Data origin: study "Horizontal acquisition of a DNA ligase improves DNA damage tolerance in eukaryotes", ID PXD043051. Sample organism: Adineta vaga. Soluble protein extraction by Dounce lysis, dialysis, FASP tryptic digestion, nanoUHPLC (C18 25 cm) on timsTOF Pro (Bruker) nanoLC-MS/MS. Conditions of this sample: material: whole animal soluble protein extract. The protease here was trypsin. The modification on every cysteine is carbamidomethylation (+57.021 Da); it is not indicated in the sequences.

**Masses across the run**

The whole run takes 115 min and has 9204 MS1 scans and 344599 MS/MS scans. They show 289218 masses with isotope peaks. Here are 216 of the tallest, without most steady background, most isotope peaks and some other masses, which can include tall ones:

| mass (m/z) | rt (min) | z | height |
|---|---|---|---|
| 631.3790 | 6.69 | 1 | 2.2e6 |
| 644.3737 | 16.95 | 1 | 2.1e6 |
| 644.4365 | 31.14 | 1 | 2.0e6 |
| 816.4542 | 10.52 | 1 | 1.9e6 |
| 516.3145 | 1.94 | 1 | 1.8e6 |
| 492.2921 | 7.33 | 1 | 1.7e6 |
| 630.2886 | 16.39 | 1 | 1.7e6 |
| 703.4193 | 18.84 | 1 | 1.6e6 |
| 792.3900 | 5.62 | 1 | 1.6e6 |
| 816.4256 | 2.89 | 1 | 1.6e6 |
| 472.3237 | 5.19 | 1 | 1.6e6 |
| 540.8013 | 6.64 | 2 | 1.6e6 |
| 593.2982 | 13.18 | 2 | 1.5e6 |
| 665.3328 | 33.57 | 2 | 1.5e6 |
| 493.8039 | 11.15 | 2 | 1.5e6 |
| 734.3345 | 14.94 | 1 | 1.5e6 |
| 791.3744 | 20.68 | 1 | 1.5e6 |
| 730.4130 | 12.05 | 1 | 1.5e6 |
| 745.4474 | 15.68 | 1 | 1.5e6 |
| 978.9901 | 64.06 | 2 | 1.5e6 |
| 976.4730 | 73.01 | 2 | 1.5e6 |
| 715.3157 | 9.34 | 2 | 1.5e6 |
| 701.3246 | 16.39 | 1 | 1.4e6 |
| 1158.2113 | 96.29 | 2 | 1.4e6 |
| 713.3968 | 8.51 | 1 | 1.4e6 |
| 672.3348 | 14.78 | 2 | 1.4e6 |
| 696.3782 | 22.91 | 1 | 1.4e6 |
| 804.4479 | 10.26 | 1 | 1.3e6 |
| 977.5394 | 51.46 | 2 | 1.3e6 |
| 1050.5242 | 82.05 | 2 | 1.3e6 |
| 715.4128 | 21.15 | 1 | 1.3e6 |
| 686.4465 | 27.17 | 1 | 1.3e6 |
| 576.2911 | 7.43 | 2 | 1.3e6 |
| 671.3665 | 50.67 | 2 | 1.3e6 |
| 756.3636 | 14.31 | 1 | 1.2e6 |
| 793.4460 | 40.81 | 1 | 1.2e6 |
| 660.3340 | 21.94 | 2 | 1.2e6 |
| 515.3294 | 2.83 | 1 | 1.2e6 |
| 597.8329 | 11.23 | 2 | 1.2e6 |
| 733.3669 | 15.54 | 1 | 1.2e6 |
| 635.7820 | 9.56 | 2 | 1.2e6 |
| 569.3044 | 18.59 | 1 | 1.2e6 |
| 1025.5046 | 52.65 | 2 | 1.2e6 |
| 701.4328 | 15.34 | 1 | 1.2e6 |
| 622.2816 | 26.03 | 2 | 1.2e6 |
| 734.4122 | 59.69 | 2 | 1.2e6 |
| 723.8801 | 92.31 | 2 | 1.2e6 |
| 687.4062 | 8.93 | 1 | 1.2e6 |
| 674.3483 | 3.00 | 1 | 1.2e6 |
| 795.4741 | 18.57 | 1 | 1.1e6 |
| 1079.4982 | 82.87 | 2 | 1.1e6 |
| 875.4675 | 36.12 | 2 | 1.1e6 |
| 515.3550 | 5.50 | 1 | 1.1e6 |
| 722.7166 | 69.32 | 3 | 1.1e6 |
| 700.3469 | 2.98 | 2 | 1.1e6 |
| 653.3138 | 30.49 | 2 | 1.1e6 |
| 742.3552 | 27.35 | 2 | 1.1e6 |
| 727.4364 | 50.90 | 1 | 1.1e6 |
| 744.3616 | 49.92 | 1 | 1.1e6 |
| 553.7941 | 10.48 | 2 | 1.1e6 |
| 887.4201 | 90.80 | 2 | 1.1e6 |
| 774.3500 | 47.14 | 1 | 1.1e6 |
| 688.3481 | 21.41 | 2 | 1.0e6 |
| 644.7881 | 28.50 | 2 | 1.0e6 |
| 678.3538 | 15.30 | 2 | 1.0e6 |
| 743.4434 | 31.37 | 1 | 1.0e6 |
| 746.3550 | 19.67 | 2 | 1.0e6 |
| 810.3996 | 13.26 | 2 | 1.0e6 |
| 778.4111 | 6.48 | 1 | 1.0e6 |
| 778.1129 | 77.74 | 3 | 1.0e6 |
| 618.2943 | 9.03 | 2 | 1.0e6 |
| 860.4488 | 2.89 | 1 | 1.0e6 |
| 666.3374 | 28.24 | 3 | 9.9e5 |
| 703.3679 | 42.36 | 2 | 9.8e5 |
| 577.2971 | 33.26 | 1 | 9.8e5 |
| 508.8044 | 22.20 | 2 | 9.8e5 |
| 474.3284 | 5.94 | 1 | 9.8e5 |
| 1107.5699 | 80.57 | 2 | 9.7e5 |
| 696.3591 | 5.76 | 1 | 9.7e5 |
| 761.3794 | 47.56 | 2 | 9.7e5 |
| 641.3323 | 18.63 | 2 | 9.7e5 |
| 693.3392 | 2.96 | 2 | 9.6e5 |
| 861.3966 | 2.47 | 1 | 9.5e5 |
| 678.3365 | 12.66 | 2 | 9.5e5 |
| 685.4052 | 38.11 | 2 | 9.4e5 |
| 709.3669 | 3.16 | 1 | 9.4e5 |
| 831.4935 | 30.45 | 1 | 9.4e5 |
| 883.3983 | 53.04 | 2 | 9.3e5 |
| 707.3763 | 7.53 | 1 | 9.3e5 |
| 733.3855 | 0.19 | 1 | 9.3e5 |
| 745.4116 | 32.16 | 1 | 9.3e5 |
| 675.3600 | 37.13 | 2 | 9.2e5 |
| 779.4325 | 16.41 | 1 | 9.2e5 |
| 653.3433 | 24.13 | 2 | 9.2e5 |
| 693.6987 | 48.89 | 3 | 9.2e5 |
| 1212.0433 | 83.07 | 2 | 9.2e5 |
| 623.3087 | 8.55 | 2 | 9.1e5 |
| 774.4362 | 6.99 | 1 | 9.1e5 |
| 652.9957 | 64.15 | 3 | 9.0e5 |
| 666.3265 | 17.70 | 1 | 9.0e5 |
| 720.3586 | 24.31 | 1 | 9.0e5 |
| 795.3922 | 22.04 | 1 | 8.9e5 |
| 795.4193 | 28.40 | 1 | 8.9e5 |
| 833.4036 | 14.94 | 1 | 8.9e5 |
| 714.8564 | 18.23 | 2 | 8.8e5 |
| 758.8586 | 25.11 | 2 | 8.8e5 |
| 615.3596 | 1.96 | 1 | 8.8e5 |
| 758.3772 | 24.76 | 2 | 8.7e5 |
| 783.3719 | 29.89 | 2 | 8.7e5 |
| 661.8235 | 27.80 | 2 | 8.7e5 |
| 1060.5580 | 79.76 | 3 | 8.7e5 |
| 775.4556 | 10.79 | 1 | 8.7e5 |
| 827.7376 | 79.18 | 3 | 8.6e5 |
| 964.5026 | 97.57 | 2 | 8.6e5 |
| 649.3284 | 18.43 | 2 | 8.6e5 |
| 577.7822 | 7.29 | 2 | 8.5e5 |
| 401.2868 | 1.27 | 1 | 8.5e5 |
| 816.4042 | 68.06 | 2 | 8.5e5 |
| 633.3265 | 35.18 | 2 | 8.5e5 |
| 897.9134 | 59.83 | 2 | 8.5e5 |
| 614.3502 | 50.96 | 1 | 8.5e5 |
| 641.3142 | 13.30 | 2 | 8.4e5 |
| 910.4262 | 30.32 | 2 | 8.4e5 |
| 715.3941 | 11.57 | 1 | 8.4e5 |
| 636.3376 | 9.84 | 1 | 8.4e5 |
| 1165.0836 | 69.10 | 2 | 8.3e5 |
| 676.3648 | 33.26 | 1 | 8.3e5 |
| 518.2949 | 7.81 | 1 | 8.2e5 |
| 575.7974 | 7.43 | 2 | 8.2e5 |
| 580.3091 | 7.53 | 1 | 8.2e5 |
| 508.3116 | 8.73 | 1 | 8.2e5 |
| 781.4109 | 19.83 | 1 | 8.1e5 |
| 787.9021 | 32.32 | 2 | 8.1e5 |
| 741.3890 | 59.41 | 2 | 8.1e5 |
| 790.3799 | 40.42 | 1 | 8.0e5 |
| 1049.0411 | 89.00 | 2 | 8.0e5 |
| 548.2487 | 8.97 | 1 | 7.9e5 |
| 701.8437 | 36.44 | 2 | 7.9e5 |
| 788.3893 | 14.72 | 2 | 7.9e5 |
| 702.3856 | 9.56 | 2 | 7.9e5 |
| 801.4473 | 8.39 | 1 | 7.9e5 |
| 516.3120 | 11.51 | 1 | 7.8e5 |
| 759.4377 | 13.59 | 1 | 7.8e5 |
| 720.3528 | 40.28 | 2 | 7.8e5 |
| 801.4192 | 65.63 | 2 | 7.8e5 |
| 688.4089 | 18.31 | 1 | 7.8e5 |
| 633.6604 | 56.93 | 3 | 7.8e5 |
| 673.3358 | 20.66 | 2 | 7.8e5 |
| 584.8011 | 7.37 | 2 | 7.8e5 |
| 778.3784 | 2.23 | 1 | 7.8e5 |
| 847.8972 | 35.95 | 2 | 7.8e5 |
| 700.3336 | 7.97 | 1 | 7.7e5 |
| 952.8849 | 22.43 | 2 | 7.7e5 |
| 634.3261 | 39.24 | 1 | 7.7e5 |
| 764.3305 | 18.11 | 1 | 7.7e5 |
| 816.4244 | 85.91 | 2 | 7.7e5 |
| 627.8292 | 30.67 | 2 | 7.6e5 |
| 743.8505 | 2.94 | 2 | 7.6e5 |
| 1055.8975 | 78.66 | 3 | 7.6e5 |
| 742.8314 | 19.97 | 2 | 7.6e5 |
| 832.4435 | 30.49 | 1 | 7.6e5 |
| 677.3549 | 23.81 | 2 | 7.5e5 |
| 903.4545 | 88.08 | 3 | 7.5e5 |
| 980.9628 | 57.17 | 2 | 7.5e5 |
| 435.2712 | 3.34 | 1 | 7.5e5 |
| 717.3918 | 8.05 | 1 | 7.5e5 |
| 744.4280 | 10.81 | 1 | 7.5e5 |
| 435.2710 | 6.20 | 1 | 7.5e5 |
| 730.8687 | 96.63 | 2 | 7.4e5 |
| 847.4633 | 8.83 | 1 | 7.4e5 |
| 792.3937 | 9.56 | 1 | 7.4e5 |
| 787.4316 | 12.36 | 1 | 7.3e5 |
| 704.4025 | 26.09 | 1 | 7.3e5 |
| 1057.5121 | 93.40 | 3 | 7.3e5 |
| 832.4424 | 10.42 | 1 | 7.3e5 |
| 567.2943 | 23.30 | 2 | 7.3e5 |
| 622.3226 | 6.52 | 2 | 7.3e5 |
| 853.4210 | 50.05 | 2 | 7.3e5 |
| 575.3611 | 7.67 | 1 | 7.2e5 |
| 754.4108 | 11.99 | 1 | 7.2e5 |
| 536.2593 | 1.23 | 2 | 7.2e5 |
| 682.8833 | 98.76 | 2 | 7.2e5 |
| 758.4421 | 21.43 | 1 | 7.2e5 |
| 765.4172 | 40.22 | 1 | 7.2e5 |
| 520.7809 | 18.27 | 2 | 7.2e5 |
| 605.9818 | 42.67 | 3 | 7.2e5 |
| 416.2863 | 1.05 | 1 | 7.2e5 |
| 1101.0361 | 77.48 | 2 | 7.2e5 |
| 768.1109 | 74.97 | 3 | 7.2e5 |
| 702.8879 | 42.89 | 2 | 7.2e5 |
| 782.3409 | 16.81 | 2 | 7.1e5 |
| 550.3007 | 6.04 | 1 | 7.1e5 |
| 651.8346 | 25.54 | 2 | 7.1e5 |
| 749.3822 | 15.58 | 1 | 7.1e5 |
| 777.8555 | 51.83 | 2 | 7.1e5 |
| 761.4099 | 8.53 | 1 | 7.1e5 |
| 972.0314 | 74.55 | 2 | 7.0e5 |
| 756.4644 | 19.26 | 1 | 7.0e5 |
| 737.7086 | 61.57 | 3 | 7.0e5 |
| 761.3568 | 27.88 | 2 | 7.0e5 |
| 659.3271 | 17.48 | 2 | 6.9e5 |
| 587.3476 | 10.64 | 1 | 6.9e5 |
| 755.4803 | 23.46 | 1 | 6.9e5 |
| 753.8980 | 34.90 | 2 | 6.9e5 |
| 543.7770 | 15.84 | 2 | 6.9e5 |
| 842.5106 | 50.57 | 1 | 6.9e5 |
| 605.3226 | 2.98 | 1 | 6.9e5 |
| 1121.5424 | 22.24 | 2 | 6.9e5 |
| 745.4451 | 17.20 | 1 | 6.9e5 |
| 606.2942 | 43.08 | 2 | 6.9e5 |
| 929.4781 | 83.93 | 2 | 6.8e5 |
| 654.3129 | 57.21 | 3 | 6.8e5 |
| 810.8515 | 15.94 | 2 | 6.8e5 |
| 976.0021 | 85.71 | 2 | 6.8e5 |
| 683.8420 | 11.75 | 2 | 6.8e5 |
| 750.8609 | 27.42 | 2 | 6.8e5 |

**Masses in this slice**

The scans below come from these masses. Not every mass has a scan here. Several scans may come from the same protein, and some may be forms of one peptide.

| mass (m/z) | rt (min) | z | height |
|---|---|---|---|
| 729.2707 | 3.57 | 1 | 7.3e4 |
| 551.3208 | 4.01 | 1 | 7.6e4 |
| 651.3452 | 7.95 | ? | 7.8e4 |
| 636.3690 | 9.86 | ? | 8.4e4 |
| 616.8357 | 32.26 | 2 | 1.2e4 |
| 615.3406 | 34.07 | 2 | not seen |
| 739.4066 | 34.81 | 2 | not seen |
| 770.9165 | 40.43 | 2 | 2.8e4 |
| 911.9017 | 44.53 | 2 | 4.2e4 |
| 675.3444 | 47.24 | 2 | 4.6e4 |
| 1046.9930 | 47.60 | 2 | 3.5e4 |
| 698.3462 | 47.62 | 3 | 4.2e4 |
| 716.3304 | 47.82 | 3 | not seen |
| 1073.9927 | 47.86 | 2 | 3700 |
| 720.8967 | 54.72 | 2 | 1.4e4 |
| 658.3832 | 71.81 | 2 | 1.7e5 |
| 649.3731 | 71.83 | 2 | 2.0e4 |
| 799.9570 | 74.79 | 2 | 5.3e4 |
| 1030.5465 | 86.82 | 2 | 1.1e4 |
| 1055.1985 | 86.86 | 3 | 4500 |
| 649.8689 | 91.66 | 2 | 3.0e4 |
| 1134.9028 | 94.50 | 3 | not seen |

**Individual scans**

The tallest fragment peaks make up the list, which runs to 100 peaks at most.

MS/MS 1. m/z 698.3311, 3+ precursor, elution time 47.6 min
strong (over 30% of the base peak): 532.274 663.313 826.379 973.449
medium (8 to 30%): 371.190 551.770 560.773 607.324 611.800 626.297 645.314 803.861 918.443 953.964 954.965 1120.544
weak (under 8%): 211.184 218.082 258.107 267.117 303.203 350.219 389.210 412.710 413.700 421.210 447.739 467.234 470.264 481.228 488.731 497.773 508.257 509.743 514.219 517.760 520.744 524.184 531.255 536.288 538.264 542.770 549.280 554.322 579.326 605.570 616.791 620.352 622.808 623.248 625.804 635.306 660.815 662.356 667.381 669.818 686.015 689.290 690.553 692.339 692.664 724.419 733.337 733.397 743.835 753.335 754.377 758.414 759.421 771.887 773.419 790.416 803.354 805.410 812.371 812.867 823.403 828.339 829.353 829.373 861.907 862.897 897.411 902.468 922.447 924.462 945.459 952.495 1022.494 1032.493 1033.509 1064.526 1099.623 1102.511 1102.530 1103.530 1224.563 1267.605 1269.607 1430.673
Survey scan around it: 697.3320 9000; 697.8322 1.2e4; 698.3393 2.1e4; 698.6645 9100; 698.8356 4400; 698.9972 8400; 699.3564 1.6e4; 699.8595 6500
Ranking:
1. ADAIVHPTNNSFYMGGDVGK (confidence 99%)
Source protein: Histone H2A (XAT740_LOCUS9158, A0A814B7X1, Adineta ricciae)
Annotated peaks:
- 303.20: y3
- 532.27: y6
- 663.31: y7
- 826.38: y8
- 973.45: y9
- 743.84: y14^2+
- 812.37: y15^2+
- 861.91: y16^2+
- 918.44: y17^2+
- 953.96: y18^2+
- 258.11: b3
- 371.19: b4
- 470.26: b5
- 607.32: b6
- 805.41: b8
- 1033.51: b10
- 1120.54: b11
- 560.77: b11^2+
- 1267.61: b12
- 1430.67: b13
- 645.31: y7-18
- 803.35: y15-18^2+
- 803.86: y15-17^2+
- 945.46: y18-17^2+
- 508.26: b10-18^2+
- 1102.53: b11-18
- 1103.53: b11-17
- 551.77: b11-18^2+
- 625.80: b12-17^2+
- 829.37: b16-18^2+
- 579.33: a6
- 692.34: precursor-18^3+
- 692.66: precursor-17^3+
- 350.22: int. IVH

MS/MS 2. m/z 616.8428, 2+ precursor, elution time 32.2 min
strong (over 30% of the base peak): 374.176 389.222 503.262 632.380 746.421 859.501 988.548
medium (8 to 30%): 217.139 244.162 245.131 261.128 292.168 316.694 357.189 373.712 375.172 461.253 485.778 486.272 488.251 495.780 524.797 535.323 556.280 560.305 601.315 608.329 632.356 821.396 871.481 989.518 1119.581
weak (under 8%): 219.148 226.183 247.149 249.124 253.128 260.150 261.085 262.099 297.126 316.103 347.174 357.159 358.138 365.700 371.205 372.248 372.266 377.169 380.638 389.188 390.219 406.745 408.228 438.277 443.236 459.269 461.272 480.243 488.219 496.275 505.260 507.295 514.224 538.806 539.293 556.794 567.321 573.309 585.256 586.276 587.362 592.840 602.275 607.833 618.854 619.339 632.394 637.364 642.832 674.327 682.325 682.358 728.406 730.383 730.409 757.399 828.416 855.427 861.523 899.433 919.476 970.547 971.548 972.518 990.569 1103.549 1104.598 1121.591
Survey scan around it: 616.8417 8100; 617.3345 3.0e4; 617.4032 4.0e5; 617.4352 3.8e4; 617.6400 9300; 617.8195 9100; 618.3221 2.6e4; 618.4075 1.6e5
Ranking:
1. LMEINPYKPK (confidence 99%)
Source protein: Nucleoside diphosphate kinase-like domain-containing protein (BJG266_LOCUS13043, A0A814CX45, Adineta steineri)
Annotated peaks:
- 244.16: y2
- 372.27: y3
- 535.32: y4
- 632.38: y5
- 316.69: y5^2+
- 746.42: y6
- 373.71: y6^2+
- 859.50: y7
- 988.55: y8
- 1119.58: y9
- 560.31: y9^2+
- 245.13: b2
- 374.18: b3
- 989.52: b8
- 970.55: y8-18
- 485.78: y8-18^2+
- 486.27: y8-17^2+
- 217.14: a2
- 607.83: precursor-18^2+
- 608.33: precursor-17^2+
- 292.17: int. YK
- 389.22: int. PYK
- 488.22: int. MEIN
- 488.25: int. INPY
- 503.26: int. NPYK
- 971.55: y8-18 iso1

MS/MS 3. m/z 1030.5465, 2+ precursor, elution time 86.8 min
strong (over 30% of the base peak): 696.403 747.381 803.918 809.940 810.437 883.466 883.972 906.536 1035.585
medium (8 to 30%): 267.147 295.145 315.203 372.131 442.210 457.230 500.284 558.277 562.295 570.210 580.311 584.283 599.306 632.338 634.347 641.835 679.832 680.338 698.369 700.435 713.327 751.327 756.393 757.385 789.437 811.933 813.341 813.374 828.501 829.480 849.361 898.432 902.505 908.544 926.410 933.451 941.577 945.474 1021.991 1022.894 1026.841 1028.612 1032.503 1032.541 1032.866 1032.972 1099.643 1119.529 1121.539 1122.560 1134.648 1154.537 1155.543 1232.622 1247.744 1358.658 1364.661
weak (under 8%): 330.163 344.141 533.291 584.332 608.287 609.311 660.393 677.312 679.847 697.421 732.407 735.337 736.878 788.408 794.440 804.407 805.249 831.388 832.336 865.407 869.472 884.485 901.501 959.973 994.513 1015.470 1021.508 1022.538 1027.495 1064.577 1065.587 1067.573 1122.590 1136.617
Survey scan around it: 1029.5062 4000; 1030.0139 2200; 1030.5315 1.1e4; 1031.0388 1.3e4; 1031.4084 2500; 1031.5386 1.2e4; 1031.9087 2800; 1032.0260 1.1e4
Ranking:
1. FFFPNCIVEPIPVGQPAK (confidence 99%)
Source protein: Nucleoside diphosphate kinase-like domain-containing protein (BJG266_LOCUS13043, A0A814CX45, Adineta steineri)
Annotated peaks:
- 315.20: y3
- 500.28: y5
- 696.40: y7
- 906.54: y9
- 1035.59: y10
- 1134.65: y11
- 1247.74: y12
- 809.94: y15^2+
- 883.47: y16^2+
- 295.15: b2
- 442.21: b3
- 813.34: b6
- 926.41: b7
- 1154.54: b9
- 1364.66: b11
- 267.15: a2
- 898.43: a7
- 372.13: int. PNC
- 584.28: int. PNCIV
- 713.33: int. PNCIVE
- 810.44: y15^2+ iso1
- 883.97: y16^2+ iso1
- 1155.54: b9 iso1

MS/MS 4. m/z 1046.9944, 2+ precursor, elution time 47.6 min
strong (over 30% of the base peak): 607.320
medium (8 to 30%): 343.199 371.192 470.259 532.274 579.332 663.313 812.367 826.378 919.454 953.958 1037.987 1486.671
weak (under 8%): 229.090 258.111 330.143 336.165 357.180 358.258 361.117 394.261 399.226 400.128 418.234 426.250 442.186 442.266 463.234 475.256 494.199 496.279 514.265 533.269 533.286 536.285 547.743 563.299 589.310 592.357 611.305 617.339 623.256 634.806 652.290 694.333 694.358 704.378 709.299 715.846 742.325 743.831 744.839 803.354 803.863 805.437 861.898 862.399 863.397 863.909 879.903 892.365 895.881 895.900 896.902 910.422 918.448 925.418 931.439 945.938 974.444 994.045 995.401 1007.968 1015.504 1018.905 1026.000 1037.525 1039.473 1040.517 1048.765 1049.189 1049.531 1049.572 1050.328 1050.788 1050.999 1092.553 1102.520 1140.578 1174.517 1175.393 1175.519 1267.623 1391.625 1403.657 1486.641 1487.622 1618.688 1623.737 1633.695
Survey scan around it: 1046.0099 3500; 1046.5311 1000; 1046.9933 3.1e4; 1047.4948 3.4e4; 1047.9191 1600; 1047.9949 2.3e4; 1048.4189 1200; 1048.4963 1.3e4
Same neutral mass as scan 1, at another charge and at about the same time. Recurring here: scan 1's y6, y7, y8, y14^2+, y15^2+, y16^2+, y17^2+ and y18^2+.
Ranking:
1. ADAIVHPTNNSFYMGGDVGK (confidence 99%)
Source protein: Histone H2A (XAT740_LOCUS9158, A0A814B7X1, Adineta ricciae)
Annotated peaks:
- 418.23: y4
- 475.26: y5
- 532.27: y6
- 663.31: y7
- 826.38: y8
- 1174.52: y11
- 1486.67: y14
- 743.83: y14^2+
- 1623.74: y15
- 812.37: y15^2+
- 861.90: y16^2+
- 918.45: y17^2+
- 953.96: y18^2+
- 258.11: b3
- 371.19: b4
- 470.26: b5
- 607.32: b6
- 704.38: b7
- 919.45: b9
- 1267.62: b12
- 715.85: b13^2+
- 895.90: b17^2+
- 514.27: y6-18
- 803.35: y15-18^2+
- 803.86: y15-17^2+
- 589.31: b6-18
- 1015.50: b10-18
- 1102.52: b11-18
- 343.20: a4
- 442.27: a5
- 1037.99: precursor-18^2+
- 330.14: int. TNN
- 336.17: int. HPT
- 361.12: int. MGGD
- 399.23: int. DAIV
- 862.40: y16^2+ iso1
- 1175.52: y11 iso1

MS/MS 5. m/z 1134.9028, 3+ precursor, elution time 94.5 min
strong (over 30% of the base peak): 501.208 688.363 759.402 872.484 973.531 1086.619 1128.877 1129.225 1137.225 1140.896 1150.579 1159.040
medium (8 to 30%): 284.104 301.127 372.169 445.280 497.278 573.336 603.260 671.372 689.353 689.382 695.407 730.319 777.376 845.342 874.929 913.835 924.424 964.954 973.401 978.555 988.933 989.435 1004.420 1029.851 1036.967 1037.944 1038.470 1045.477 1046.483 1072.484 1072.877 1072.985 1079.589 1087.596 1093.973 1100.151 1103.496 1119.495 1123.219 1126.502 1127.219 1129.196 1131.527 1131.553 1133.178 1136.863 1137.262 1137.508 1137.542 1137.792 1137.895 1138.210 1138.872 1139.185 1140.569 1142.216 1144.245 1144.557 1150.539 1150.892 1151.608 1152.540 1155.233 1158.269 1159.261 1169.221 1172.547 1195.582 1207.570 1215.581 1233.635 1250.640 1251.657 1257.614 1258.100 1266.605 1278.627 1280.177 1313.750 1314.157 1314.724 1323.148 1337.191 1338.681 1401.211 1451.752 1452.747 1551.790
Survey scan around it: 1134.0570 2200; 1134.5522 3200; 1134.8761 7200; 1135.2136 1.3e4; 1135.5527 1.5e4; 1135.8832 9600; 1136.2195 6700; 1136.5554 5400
Ranking:
1. WNAETQDQCIGDLDRATLNILTLADQQGLK as its M+2 isotope (confidence 80%)
2. WNAETQDQCIGDLDRATLN(deam)ILTLADQQGLK as its M+1 isotope (confidence 5%)
Source protein: Histone H2A (XAT740_LOCUS9158, A0A814B7X1, Adineta ricciae)
Annotated peaks under the best match:
- 445.28: y4
- 573.34: y5
- 688.36: y6
- 759.40: y7
- 872.48: y8
- 973.53: y9
- 1086.62: y10
- 1313.75: y12
- 301.13: b2
- 372.17: b3
- 501.21: b4
- 730.32: b6
- 845.34: b7
- 973.40: b8
- 284.10: b2-17

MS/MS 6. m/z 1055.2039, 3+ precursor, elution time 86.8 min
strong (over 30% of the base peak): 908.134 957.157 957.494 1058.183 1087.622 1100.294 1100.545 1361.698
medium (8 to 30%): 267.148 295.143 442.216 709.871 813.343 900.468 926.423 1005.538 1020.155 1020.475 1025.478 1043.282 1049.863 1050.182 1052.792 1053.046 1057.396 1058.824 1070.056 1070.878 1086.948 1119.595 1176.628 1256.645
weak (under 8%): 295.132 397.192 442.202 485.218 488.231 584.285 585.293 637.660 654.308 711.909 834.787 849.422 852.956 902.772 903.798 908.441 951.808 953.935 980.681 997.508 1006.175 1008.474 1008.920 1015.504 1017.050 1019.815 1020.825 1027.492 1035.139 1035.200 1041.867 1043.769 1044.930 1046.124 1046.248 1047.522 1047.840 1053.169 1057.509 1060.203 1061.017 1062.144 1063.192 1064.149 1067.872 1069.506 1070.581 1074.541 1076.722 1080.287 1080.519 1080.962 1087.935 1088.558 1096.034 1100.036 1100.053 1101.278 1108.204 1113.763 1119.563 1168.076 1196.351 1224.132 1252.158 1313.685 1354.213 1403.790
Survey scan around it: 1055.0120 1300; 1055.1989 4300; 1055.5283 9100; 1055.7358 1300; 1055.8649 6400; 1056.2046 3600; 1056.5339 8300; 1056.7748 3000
Relative to scan 3, this peptide measures about 1103.51 Da heavier. The peaks in common include that scan's b2, b3, b6 and b7. Moved by the same mass, divided by the ion's charge: that scan's y15^2+ to 1361.70 (y24^2+ here).
Ranking:
1. FFFPNCIVEPIPVGQPAKDYLEQNVNK (confidence 90%)
Source protein: Nucleoside diphosphate kinase-like domain-containing protein (BJG266_LOCUS13043, A0A814CX45, Adineta steineri)
Annotated peaks:
- 709.87: y12^2+
- 900.47: y16^2+
- 1005.54: y18^2+
- 1070.06: y19^2+
- 1119.60: y20^2+
- 1361.70: y24^2+
- 908.13: y24^3+
- 957.16: y25^3+
- 1006.18: y26^3+
- 295.14: b2
- 442.22: b3
- 813.34: b6
- 926.42: b7
- 1025.48: b8
- 585.29: y5-17
- 1008.47: b8-17
- 267.15: a2
- 485.22: int. PNCI
- 584.29: int. PNCIV
- 957.49: y25^3+ iso1

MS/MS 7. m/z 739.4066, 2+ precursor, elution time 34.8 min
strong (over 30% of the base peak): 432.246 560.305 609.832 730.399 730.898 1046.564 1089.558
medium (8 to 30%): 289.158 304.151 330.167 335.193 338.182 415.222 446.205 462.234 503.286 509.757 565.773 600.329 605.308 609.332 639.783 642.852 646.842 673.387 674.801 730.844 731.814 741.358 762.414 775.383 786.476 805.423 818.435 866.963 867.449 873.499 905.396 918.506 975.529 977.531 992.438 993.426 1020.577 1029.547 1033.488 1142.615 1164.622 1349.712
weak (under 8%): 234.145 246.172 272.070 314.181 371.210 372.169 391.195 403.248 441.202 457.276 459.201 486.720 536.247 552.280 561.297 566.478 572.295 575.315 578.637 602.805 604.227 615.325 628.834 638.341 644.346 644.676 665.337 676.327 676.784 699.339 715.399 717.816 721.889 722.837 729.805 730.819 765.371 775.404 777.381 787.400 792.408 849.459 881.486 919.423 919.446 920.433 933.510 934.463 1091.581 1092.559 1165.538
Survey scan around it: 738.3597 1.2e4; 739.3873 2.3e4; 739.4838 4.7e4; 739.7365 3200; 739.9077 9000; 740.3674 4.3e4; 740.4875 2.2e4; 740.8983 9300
Ranking:
1. KGQGSFTVLGAPTSK (confidence 99%)
Source protein: Histone H2A (XAT740_LOCUS9158, A0A814B7X1, Adineta ricciae)
Annotated peaks:
- 234.15: y2
- 335.19: y3
- 432.25: y4
- 503.29: y5
- 560.31: y6
- 673.39: y7
- 873.50: y9
- 1020.58: y10
- 1164.62: y12
- 646.84: y13^2+
- 1349.71: y14
- 314.18: b3
- 371.21: b4
- 605.31: b6
- 805.42: b8
- 918.51: b9
- 975.53: b10
- 1046.56: b11
- 415.22: y4-17
- 638.34: y13-17^2+
- 441.20: b5-17
- 787.40: b8-18
- 1029.55: b11-17
- 730.40: precursor-18^2+
- 730.90: precursor-17^2+

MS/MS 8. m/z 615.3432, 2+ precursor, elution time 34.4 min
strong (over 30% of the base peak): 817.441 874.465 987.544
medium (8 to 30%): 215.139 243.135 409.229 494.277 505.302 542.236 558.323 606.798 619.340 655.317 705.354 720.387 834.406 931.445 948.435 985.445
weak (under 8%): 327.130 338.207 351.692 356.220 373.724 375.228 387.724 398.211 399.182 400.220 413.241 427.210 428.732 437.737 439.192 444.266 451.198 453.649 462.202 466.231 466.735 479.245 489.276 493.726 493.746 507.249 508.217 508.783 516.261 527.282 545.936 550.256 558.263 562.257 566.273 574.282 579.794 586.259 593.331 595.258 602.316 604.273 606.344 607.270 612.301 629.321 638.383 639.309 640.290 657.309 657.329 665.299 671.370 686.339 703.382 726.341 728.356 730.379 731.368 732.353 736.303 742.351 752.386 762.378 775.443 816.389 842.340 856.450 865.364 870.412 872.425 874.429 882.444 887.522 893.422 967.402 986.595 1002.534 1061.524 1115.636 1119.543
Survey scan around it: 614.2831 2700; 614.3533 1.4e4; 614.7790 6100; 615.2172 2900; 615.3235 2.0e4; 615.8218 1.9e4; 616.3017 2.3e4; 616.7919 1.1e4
Ranking:
1. ELIGPTNSTVAK (confidence 99%)
Source protein: a variant or close relative of Nucleoside diphosphate kinase-like domain-containing protein (BJG266_LOCUS13043, A0A814CX45, Adineta steineri)
Annotated peaks:
- 505.30: y5
- 619.34: y6
- 720.39: y7
- 817.44: y8
- 409.23: y8^2+
- 874.47: y9
- 437.74: y9^2+
- 987.54: y10
- 494.28: y10^2+
- 243.14: b2
- 356.22: b3
- 413.24: b4
- 602.32: y6-17
- 351.69: y7-18^2+
- 400.22: y8-18^2+
- 856.45: y9-18
- 428.73: y9-18^2+
- 338.21: b3-18
- 593.33: b6-18
- 215.14: a2
- 606.34: precursor-18^2+

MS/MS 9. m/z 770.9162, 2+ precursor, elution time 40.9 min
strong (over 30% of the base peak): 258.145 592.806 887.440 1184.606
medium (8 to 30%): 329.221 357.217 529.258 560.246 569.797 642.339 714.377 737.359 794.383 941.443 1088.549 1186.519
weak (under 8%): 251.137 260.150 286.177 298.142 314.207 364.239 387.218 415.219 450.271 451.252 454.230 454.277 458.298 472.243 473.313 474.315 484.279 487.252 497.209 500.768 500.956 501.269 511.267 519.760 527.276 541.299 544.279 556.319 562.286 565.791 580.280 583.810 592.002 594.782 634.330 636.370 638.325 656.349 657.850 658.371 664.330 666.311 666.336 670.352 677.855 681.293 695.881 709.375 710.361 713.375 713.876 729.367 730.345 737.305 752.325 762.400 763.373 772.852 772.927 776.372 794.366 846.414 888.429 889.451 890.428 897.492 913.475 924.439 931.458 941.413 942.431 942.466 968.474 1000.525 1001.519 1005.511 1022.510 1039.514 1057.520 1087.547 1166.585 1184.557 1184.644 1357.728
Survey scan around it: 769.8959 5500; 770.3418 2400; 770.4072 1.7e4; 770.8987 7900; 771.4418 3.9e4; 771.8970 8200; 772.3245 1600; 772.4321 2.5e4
Ranking:
1. SVAVPSISSGHAGFPK (confidence 99%)
Source protein: Histone H2A (XAT740_LOCUS9158, A0A814B7X1, Adineta ricciae)
Annotated peaks:
- 656.35: y6
- 713.38: y7
- 887.44: y9
- 1000.53: y10
- 500.77: y10^2+
- 1087.55: y11
- 544.28: y11^2+
- 1184.61: y12
- 592.81: y12^2+
- 642.34: y13^2+
- 677.86: y14^2+
- 258.15: b3
- 357.22: b4
- 541.30: b6
- 1022.51: b11
- 1166.59: y12-18
- 583.81: y12-18^2+
- 636.37: b7-18
- 329.22: a4
- 762.40: precursor-17^2+
- 472.24: int. PSISS
- 529.26: int. PSISSG
- 501.27: y10^2+ iso1

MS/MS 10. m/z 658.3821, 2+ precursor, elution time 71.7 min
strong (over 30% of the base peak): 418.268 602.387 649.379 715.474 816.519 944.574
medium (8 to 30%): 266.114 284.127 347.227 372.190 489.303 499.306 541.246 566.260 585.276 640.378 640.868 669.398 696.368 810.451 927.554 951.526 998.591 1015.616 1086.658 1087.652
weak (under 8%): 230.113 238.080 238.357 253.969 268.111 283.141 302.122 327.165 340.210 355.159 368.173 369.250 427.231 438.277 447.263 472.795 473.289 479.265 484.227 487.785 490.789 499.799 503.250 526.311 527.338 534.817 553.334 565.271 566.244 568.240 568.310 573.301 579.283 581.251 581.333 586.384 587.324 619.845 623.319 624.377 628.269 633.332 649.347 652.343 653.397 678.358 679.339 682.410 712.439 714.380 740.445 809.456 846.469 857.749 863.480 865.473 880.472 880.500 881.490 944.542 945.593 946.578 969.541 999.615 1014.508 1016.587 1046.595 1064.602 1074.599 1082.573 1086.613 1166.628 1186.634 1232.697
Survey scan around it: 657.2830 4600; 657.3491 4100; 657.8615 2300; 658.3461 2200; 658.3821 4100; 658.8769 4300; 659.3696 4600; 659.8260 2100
Ranking:
1. QTAAQTILAALSK (confidence 99%)
Source protein: Histone H2A (XAT740_LOCUS9158, A0A814B7X1, Adineta ricciae)
Annotated peaks:
- 347.23: y3
- 418.27: y4
- 489.30: y5
- 602.39: y6
- 715.47: y7
- 816.52: y8
- 944.57: y9
- 472.80: y9^2+
- 1015.62: y10
- 1086.66: y11
- 230.11: b2
- 372.19: b4
- 714.38: b7
- 969.54: b10
- 927.55: y9-17
- 998.59: y10-17
- 499.31: y10-18^2+
- 499.80: y10-17^2+
- 534.82: y11-18^2+
- 283.14: b3-18
- 284.13: b3-17
- 355.16: b4-17
- 696.37: b7-18
- 809.46: b8-18
- 810.45: b8-17
- 880.50: b9-18
- 881.49: b9-17
- 951.53: b10-18
- 1064.60: b11-18
- 649.38: precursor-18^2+
- 369.25: int. ILAA

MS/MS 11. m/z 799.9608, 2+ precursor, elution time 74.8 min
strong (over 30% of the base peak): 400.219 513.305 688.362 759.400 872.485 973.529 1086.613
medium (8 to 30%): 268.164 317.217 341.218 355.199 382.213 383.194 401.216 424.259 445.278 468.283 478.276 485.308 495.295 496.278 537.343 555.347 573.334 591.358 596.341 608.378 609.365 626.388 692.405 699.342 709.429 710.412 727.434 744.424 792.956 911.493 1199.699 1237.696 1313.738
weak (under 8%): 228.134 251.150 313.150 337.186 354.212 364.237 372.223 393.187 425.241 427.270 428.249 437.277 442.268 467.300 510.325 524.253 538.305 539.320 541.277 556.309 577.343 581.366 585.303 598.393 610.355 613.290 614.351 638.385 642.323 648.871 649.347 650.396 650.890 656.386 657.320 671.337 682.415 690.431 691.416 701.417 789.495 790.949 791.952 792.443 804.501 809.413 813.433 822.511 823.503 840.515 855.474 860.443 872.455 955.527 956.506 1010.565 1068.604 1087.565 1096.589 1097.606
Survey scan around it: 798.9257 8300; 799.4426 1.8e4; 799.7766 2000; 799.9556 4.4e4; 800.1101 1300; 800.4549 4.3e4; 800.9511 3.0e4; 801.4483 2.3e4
Ranking:
1. ATLNILTLADQQGLK (confidence 99%)
Source protein: Histone H2A (XAT740_LOCUS9158, A0A814B7X1, Adineta ricciae)
Annotated peaks:
- 317.22: y3
- 445.28: y4
- 573.33: y5
- 688.36: y6
- 759.40: y7
- 872.49: y8
- 973.53: y9
- 1086.61: y10
- 1199.70: y11
- 1313.74: y12
- 400.22: b4
- 513.31: b5
- 626.39: b6
- 727.43: b7
- 840.52: b8
- 428.25: y4-17
- 556.31: y5-17
- 671.34: y6-17
- 955.53: y9-18
- 956.51: y9-17
- 1068.60: y10-18
- 268.16: b3-18
- 382.21: b4-18
- 383.19: b4-17
- 495.30: b5-18
- 496.28: b5-17
- 608.38: b6-18
- 609.37: b6-17
- 709.43: b7-18
- 710.41: b7-17
- 822.51: b8-18
- 372.22: a4
- 485.31: a5
- 598.39: a6
- 790.95: precursor-18^2+
- 228.13: int. LN
- 341.22: int. LNI
- 442.27: int. TLNI

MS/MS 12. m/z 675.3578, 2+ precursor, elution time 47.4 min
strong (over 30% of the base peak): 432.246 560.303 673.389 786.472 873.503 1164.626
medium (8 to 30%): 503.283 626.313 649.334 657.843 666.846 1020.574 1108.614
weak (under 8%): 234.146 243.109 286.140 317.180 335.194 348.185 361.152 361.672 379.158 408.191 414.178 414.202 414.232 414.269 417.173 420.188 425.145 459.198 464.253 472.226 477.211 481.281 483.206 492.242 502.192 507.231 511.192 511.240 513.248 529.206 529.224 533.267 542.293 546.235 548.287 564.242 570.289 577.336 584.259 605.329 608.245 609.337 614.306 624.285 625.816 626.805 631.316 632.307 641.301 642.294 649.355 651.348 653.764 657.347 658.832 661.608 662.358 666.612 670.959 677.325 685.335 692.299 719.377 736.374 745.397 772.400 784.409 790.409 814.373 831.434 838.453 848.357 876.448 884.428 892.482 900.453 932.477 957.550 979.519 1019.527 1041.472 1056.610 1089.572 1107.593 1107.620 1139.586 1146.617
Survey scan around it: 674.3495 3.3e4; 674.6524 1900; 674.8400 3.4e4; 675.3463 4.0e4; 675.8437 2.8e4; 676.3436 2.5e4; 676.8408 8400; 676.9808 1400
Against scan 7, this peptide measures about 128.10 Da lighter. Recurring here: that scan's y3, y4, y5, y6, y7, y9, y10 and y12. Moved by the same mass: that scan's b4 to 243.11 (b3 here), b6 to 477.21 (b5 here), b8 to 677.33 (b7 here), b9 to 790.41 (b8 here).
Ranking:
1. GQGSFTVLGAPTSK (confidence 99%)
Source protein: Histone H2A (XAT740_LOCUS9158, A0A814B7X1, Adineta ricciae)
Annotated peaks:
- 234.15: y2
- 335.19: y3
- 432.25: y4
- 503.28: y5
- 560.30: y6
- 673.39: y7
- 873.50: y9
- 1020.57: y10
- 1164.63: y12
- 243.11: b3
- 477.21: b5
- 677.33: b7
- 790.41: b8
- 317.18: y3-18
- 414.23: y4-18
- 542.29: y6-18
- 1146.62: y12-18
- 459.20: b5-18
- 772.40: b8-18
- 900.45: b10-18
- 649.33: a7
- 666.85: precursor-17^2+
- 286.14: int. PTS
- 420.19: int. QGSF

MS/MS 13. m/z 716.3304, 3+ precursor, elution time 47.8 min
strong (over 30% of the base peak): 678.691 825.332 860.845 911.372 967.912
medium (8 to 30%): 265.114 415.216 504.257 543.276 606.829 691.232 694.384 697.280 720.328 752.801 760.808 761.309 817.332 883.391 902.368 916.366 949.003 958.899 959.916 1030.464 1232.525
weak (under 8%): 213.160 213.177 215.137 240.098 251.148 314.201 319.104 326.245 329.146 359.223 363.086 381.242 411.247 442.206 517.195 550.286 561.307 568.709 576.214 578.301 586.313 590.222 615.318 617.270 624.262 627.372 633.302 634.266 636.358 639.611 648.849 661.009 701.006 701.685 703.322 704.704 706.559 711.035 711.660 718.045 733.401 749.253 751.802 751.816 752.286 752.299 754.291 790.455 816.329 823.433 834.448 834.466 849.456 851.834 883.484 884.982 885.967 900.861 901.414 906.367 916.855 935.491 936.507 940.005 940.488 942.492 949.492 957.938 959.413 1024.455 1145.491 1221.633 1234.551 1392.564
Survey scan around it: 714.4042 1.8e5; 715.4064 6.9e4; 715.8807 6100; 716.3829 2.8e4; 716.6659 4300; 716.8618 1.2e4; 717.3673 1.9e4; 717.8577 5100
Ranking:
1. VILTAEQCSDFYSEHYGK (confidence 99%)
Source protein: Nucleoside diphosphate kinase-like domain-containing protein (BJG266_LOCUS13043, A0A814CX45, Adineta steineri)
Annotated peaks:
- 504.26: y4
- 633.30: y5
- 720.33: y6
- 883.39: y7
- 442.21: y7^2+
- 1030.46: y8
- 1145.49: y9
- 1232.53: y10
- 1392.56: y11
- 760.81: y12^2+
- 825.33: y13^2+
- 860.85: y14^2+
- 911.37: y15^2+
- 967.91: y16^2+
- 1024.46: y17^2+
- 213.16: b2
- 326.25: b3
- 627.37: b6
- 751.80: y12-18^2+
- 752.30: y12-17^2+
- 816.33: y13-18^2+
- 851.83: y14-18^2+
- 902.37: y15-18^2+
- 958.90: y16-18^2+
- 959.41: y16-17^2+
- 215.14: int. LT
- 329.15: int. AEQ
- 415.22: int. LTAE
- 752.80: y12-17^2+ iso1
- 761.31: y12^2+ iso1
- 959.92: y16-17^2+ iso1

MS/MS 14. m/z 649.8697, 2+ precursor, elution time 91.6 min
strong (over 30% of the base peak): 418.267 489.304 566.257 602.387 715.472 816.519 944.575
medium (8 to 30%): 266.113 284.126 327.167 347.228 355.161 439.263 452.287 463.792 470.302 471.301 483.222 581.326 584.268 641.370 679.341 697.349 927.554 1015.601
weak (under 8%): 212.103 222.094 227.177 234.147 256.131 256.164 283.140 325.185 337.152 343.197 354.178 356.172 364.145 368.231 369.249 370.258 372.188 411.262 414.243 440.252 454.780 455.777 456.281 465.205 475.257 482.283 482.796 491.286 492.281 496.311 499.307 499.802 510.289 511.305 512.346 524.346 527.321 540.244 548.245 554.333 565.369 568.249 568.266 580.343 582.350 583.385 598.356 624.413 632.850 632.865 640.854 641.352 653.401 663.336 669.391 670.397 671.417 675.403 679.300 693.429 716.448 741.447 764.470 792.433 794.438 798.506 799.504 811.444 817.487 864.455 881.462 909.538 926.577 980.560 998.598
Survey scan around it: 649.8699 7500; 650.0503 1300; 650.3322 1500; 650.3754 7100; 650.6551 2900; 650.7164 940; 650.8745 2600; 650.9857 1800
Against scan 10, the neutral mass is about 17.02 Da lighter. Shared peaks include scan 10's y3, y4, y5, y6, y7, y8, y9 and y10. Moved by the same mass: scan 10's b4 to 355.16, b7 to 697.35.
Ranking:
1. (pyro)-QTAAQTILAALSK (confidence 99%)
Source protein: Histone H2A (XAT740_LOCUS9158, A0A814B7X1, Adineta ricciae)
Annotated peaks:
- 234.15: y2
- 347.23: y3
- 418.27: y4
- 489.30: y5
- 602.39: y6
- 715.47: y7
- 816.52: y8
- 944.58: y9
- 1015.60: y10
- 284.13: b3
- 355.16: b4
- 483.22: b5
- 584.27: b6
- 697.35: b7
- 881.46: b9
- 471.30: y5-18
- 798.51: y8-18
- 799.50: y8-17
- 926.58: y9-18
- 927.55: y9-17
- 463.79: y9-18^2+
- 998.60: y10-17
- 499.31: y10-18^2+
- 499.80: y10-17^2+
- 266.11: b3-18
- 337.15: b4-18
- 465.21: b5-18
- 566.26: b6-18
- 679.34: b7-18
- 792.43: b8-18
- 864.46: b9-17
- 256.13: a3
- 327.17: a4
- 640.85: precursor-18^2+
- 641.35: precursor-17^2+
- 227.18: int. IL
- 256.16: int. LAA
- 325.19: int. QTI-18
- 343.20: int. QTI
- 369.25: int. ILAA
- 372.19: int. TAAQ
- 456.28: int. QTIL

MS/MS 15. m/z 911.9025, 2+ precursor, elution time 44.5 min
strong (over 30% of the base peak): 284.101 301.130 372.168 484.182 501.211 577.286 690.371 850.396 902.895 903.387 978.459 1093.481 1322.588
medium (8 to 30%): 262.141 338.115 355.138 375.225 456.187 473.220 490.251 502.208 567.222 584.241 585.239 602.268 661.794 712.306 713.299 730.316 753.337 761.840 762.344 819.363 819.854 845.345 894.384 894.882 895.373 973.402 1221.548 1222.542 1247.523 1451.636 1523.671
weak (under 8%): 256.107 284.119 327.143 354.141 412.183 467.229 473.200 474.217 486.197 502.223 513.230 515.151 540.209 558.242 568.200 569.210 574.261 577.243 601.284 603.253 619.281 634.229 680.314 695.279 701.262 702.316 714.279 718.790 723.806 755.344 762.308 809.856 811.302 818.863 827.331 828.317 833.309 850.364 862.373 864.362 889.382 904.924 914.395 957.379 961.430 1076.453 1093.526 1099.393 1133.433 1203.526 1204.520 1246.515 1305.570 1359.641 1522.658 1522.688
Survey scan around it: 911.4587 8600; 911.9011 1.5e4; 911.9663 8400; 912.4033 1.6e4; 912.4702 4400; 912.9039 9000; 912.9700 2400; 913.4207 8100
Ranking:
1. WNAETQDQCIGDLDR as its M+2 isotope (confidence 99%)
Source protein: Histone H2A (XAT740_LOCUS9158, A0A814B7X1, Adineta ricciae)
Annotated peaks:
- 301.13: b2
- 372.17: b3
- 501.21: b4
- 730.32: b6
- 845.35: b7
- 973.40: b8
- 1133.43: b9
- 1246.52: b10
- 284.10: b2-17
- 355.14: b3-17
- 484.18: b4-17
- 584.24: b5-18
- 712.31: b6-18
- 827.33: b7-18
- 828.32: b7-17
- 473.20: int. TQDQ
- 1247.52: b10 iso1

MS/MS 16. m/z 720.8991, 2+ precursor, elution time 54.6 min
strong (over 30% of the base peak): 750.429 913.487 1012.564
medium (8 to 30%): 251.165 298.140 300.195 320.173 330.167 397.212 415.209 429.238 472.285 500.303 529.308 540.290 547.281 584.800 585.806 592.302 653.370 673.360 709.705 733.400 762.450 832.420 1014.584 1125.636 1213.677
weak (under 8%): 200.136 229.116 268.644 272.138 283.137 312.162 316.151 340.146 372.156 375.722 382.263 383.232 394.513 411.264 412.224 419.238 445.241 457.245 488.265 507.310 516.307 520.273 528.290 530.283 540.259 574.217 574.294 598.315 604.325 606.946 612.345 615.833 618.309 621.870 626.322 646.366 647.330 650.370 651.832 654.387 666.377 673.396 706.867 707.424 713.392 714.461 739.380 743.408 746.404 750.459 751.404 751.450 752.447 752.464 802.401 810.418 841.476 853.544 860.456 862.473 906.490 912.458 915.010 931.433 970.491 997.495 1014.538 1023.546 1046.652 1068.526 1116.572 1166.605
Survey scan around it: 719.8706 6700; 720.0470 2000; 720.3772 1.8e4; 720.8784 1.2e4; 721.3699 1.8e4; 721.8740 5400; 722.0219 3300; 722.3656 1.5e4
Ranking:
1. VESLVYPLLHDR (confidence 99%)
Source protein: beta-N-acetylhexosaminidase (EDS130_LOCUS2820, A0A813Q371, Adineta ricciae)
Annotated peaks:
- 540.29: y4
- 653.37: y5
- 750.43: y6
- 375.72: y6^2+
- 913.49: y7
- 457.25: y7^2+
- 1012.56: y8
- 1125.64: y9
- 229.12: b2
- 316.15: b3
- 429.24: b4
- 1014.58: b9
- 272.14: y2-18
- 733.40: y6-17
- 298.14: b3-18
- 673.36: b6-18
- 330.17: int. ESL

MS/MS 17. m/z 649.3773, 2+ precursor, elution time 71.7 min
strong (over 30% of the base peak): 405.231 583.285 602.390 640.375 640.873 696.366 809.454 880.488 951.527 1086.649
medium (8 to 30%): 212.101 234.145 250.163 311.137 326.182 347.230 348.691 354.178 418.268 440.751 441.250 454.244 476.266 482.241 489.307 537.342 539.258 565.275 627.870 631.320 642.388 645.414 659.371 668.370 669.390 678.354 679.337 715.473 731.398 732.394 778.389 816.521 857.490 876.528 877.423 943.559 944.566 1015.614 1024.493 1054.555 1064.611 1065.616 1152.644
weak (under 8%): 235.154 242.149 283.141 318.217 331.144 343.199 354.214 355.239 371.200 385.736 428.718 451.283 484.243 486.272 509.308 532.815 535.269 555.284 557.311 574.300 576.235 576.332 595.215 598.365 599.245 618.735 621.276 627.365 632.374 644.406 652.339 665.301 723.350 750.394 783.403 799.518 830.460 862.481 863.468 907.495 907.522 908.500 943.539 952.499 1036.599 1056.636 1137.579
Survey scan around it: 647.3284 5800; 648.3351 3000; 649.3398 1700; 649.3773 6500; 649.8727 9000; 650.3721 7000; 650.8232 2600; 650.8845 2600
Compared with scan 10, this peptide measures about 18.01 Da lighter. The peaks in common include scan 10's y4, y5, y6, y7, y8, y9, y10 and y11. Shifted by that mass: scan 10's b2 to 212.10, b4 to 354.18, b7 to 696.37, b10 to 951.53.
Ranking:
1. QT(-h2o)AAQTILAALSK (confidence 90%)
Source protein: Histone H2A (XAT740_LOCUS9158, A0A814B7X1, Adineta ricciae)
Annotated peaks:
- 234.15: y2
- 347.23: y3
- 418.27: y4
- 489.31: y5
- 602.39: y6
- 715.47: y7
- 816.52: y8
- 944.57: y9
- 1015.61: y10
- 1086.65: y11
- 212.10: b2
- 283.14: b3
- 354.18: b4
- 482.24: b5
- 583.29: b6
- 696.37: b7
- 809.45: b8
- 880.49: b9
- 951.53: b10
- 1064.61: b11
- 565.28: b6-18
- 678.35: b7-18
- 679.34: b7-17
- 862.48: b9-18
- 863.47: b9-17
- 326.18: a4
- 454.24: a5
- 668.37: a7
- 640.38: precursor-18^2+
- 640.87: precursor-17^2+
- 343.20: int. QTI
- 1065.62: b11 iso1

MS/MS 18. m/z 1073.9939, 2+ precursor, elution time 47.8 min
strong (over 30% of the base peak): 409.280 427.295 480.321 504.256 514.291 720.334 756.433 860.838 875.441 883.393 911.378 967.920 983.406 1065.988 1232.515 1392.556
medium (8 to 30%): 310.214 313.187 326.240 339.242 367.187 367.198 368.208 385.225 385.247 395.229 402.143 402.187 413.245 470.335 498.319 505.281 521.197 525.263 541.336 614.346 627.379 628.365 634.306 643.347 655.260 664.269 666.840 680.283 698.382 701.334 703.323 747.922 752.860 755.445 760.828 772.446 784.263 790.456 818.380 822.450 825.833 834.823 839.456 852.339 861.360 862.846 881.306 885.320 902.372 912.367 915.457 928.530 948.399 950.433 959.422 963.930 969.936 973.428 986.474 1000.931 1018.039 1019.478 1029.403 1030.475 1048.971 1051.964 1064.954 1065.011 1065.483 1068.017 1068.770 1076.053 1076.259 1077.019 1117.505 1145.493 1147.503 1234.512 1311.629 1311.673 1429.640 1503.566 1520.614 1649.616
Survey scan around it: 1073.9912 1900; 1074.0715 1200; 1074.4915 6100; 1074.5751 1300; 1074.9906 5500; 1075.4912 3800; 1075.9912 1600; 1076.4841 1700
The same neutral mass as scan 13, in a different charge state and at about the same time. The peaks in common include scan 13's y7, y8, y9, y10, y11, y14^2+, y15^2+ and y16^2+.
Ranking:
1. VILTAEQCSDFYSEHYGK (confidence 99%)
Source protein: Nucleoside diphosphate kinase-like domain-containing protein (BJG266_LOCUS13043, A0A814CX45, Adineta steineri)
Annotated peaks:
- 367.20: y3
- 504.26: y4
- 720.33: y6
- 883.39: y7
- 1030.48: y8
- 1145.49: y9
- 1232.52: y10
- 1392.56: y11
- 1520.61: y12
- 860.84: y14^2+
- 911.38: y15^2+
- 967.92: y16^2+
- 326.24: b3
- 427.30: b4
- 498.32: b5
- 627.38: b6
- 755.45: b7
- 915.46: b8
- 1117.51: b10
- 1000.93: b17^2+
- 1503.57: y12-17
- 852.34: y14-17^2+
- 902.37: y15-18^2+
- 409.28: b4-18
- 480.32: b5-18
- 963.93: b16-17^2+
- 470.34: a5
- 1065.48: precursor-17^2+
- 1065.99: precursor-17^2+ iso1

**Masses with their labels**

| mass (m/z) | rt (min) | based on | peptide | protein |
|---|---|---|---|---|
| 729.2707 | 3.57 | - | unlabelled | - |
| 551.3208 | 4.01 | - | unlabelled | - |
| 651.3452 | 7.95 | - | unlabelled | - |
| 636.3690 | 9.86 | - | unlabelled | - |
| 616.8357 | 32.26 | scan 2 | LMEINPYKPK | Nucleoside diphosphate kinase-like domain-containing protein (A0A814CX45) |
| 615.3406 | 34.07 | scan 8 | ELIGPTNSTVAK | a variant or close relative of Nucleoside diphosphate kinase-like domain-containing protein (A0A814CX45) |
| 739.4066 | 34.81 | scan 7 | KGQGSFTVLGAPTSK | Histone H2A (A0A814B7X1) |
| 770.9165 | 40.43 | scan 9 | SVAVPSISSGHAGFPK | Histone H2A (A0A814B7X1) |
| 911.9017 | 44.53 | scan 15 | WNAETQDQCIGDLDR as its M+2 isotope | Histone H2A (A0A814B7X1) |
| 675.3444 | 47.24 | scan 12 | GQGSFTVLGAPTSK | Histone H2A (A0A814B7X1) |
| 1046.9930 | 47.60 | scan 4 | ADAIVHPTNNSFYMGGDVGK | Histone H2A (A0A814B7X1) |
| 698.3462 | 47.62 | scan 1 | ADAIVHPTNNSFYMGGDVGK | Histone H2A (A0A814B7X1) |
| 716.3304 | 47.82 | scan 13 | VILTAEQCSDFYSEHYGK | Nucleoside diphosphate kinase-like domain-containing protein (A0A814CX45) |
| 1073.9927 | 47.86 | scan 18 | VILTAEQCSDFYSEHYGK | Nucleoside diphosphate kinase-like domain-containing protein (A0A814CX45) |
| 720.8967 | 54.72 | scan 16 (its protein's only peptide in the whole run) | VESLVYPLLHDR | beta-N-acetylhexosaminidase (A0A813Q371) (rests on one peptide) |
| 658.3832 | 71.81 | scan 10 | QTAAQTILAALSK | Histone H2A (A0A814B7X1) |
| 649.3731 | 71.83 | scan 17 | QT(-h2o)AAQTILAALSK | Histone H2A (A0A814B7X1) |
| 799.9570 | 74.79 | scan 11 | ATLNILTLADQQGLK | Histone H2A (A0A814B7X1) |
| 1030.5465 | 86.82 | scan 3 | FFFPNCIVEPIPVGQPAK | Nucleoside diphosphate kinase-like domain-containing protein (A0A814CX45) |
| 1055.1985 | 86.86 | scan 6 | FFFPNCIVEPIPVGQPAKDYLEQNVNK | Nucleoside diphosphate kinase-like domain-containing protein (A0A814CX45) |
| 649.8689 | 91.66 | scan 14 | (pyro)-QTAAQTILAALSK | Histone H2A (A0A814B7X1) |
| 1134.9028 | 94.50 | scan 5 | WNAETQDQCIGDLDRATLNILTLADQQGLK as its M+2 isotope (uncertain) | Histone H2A (A0A814B7X1) |

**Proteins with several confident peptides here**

- Scans 1, 4, 5, 7, 9, 10, 11, 12, 14, 15 and 17: 8 peptides of Histone H2A (XAT740_LOCUS9158, A0A814B7X1, Adineta ricciae). These scans cover residues 154-168, 203-222 and 272-330 of its 876 residues.
- Scans 2, 3, 6, 8, 13 and 18: 5 peptides of Nucleoside diphosphate kinase-like domain-containing protein (BJG266_LOCUS13043, A0A814CX45, Adineta steineri) or of its close relatives.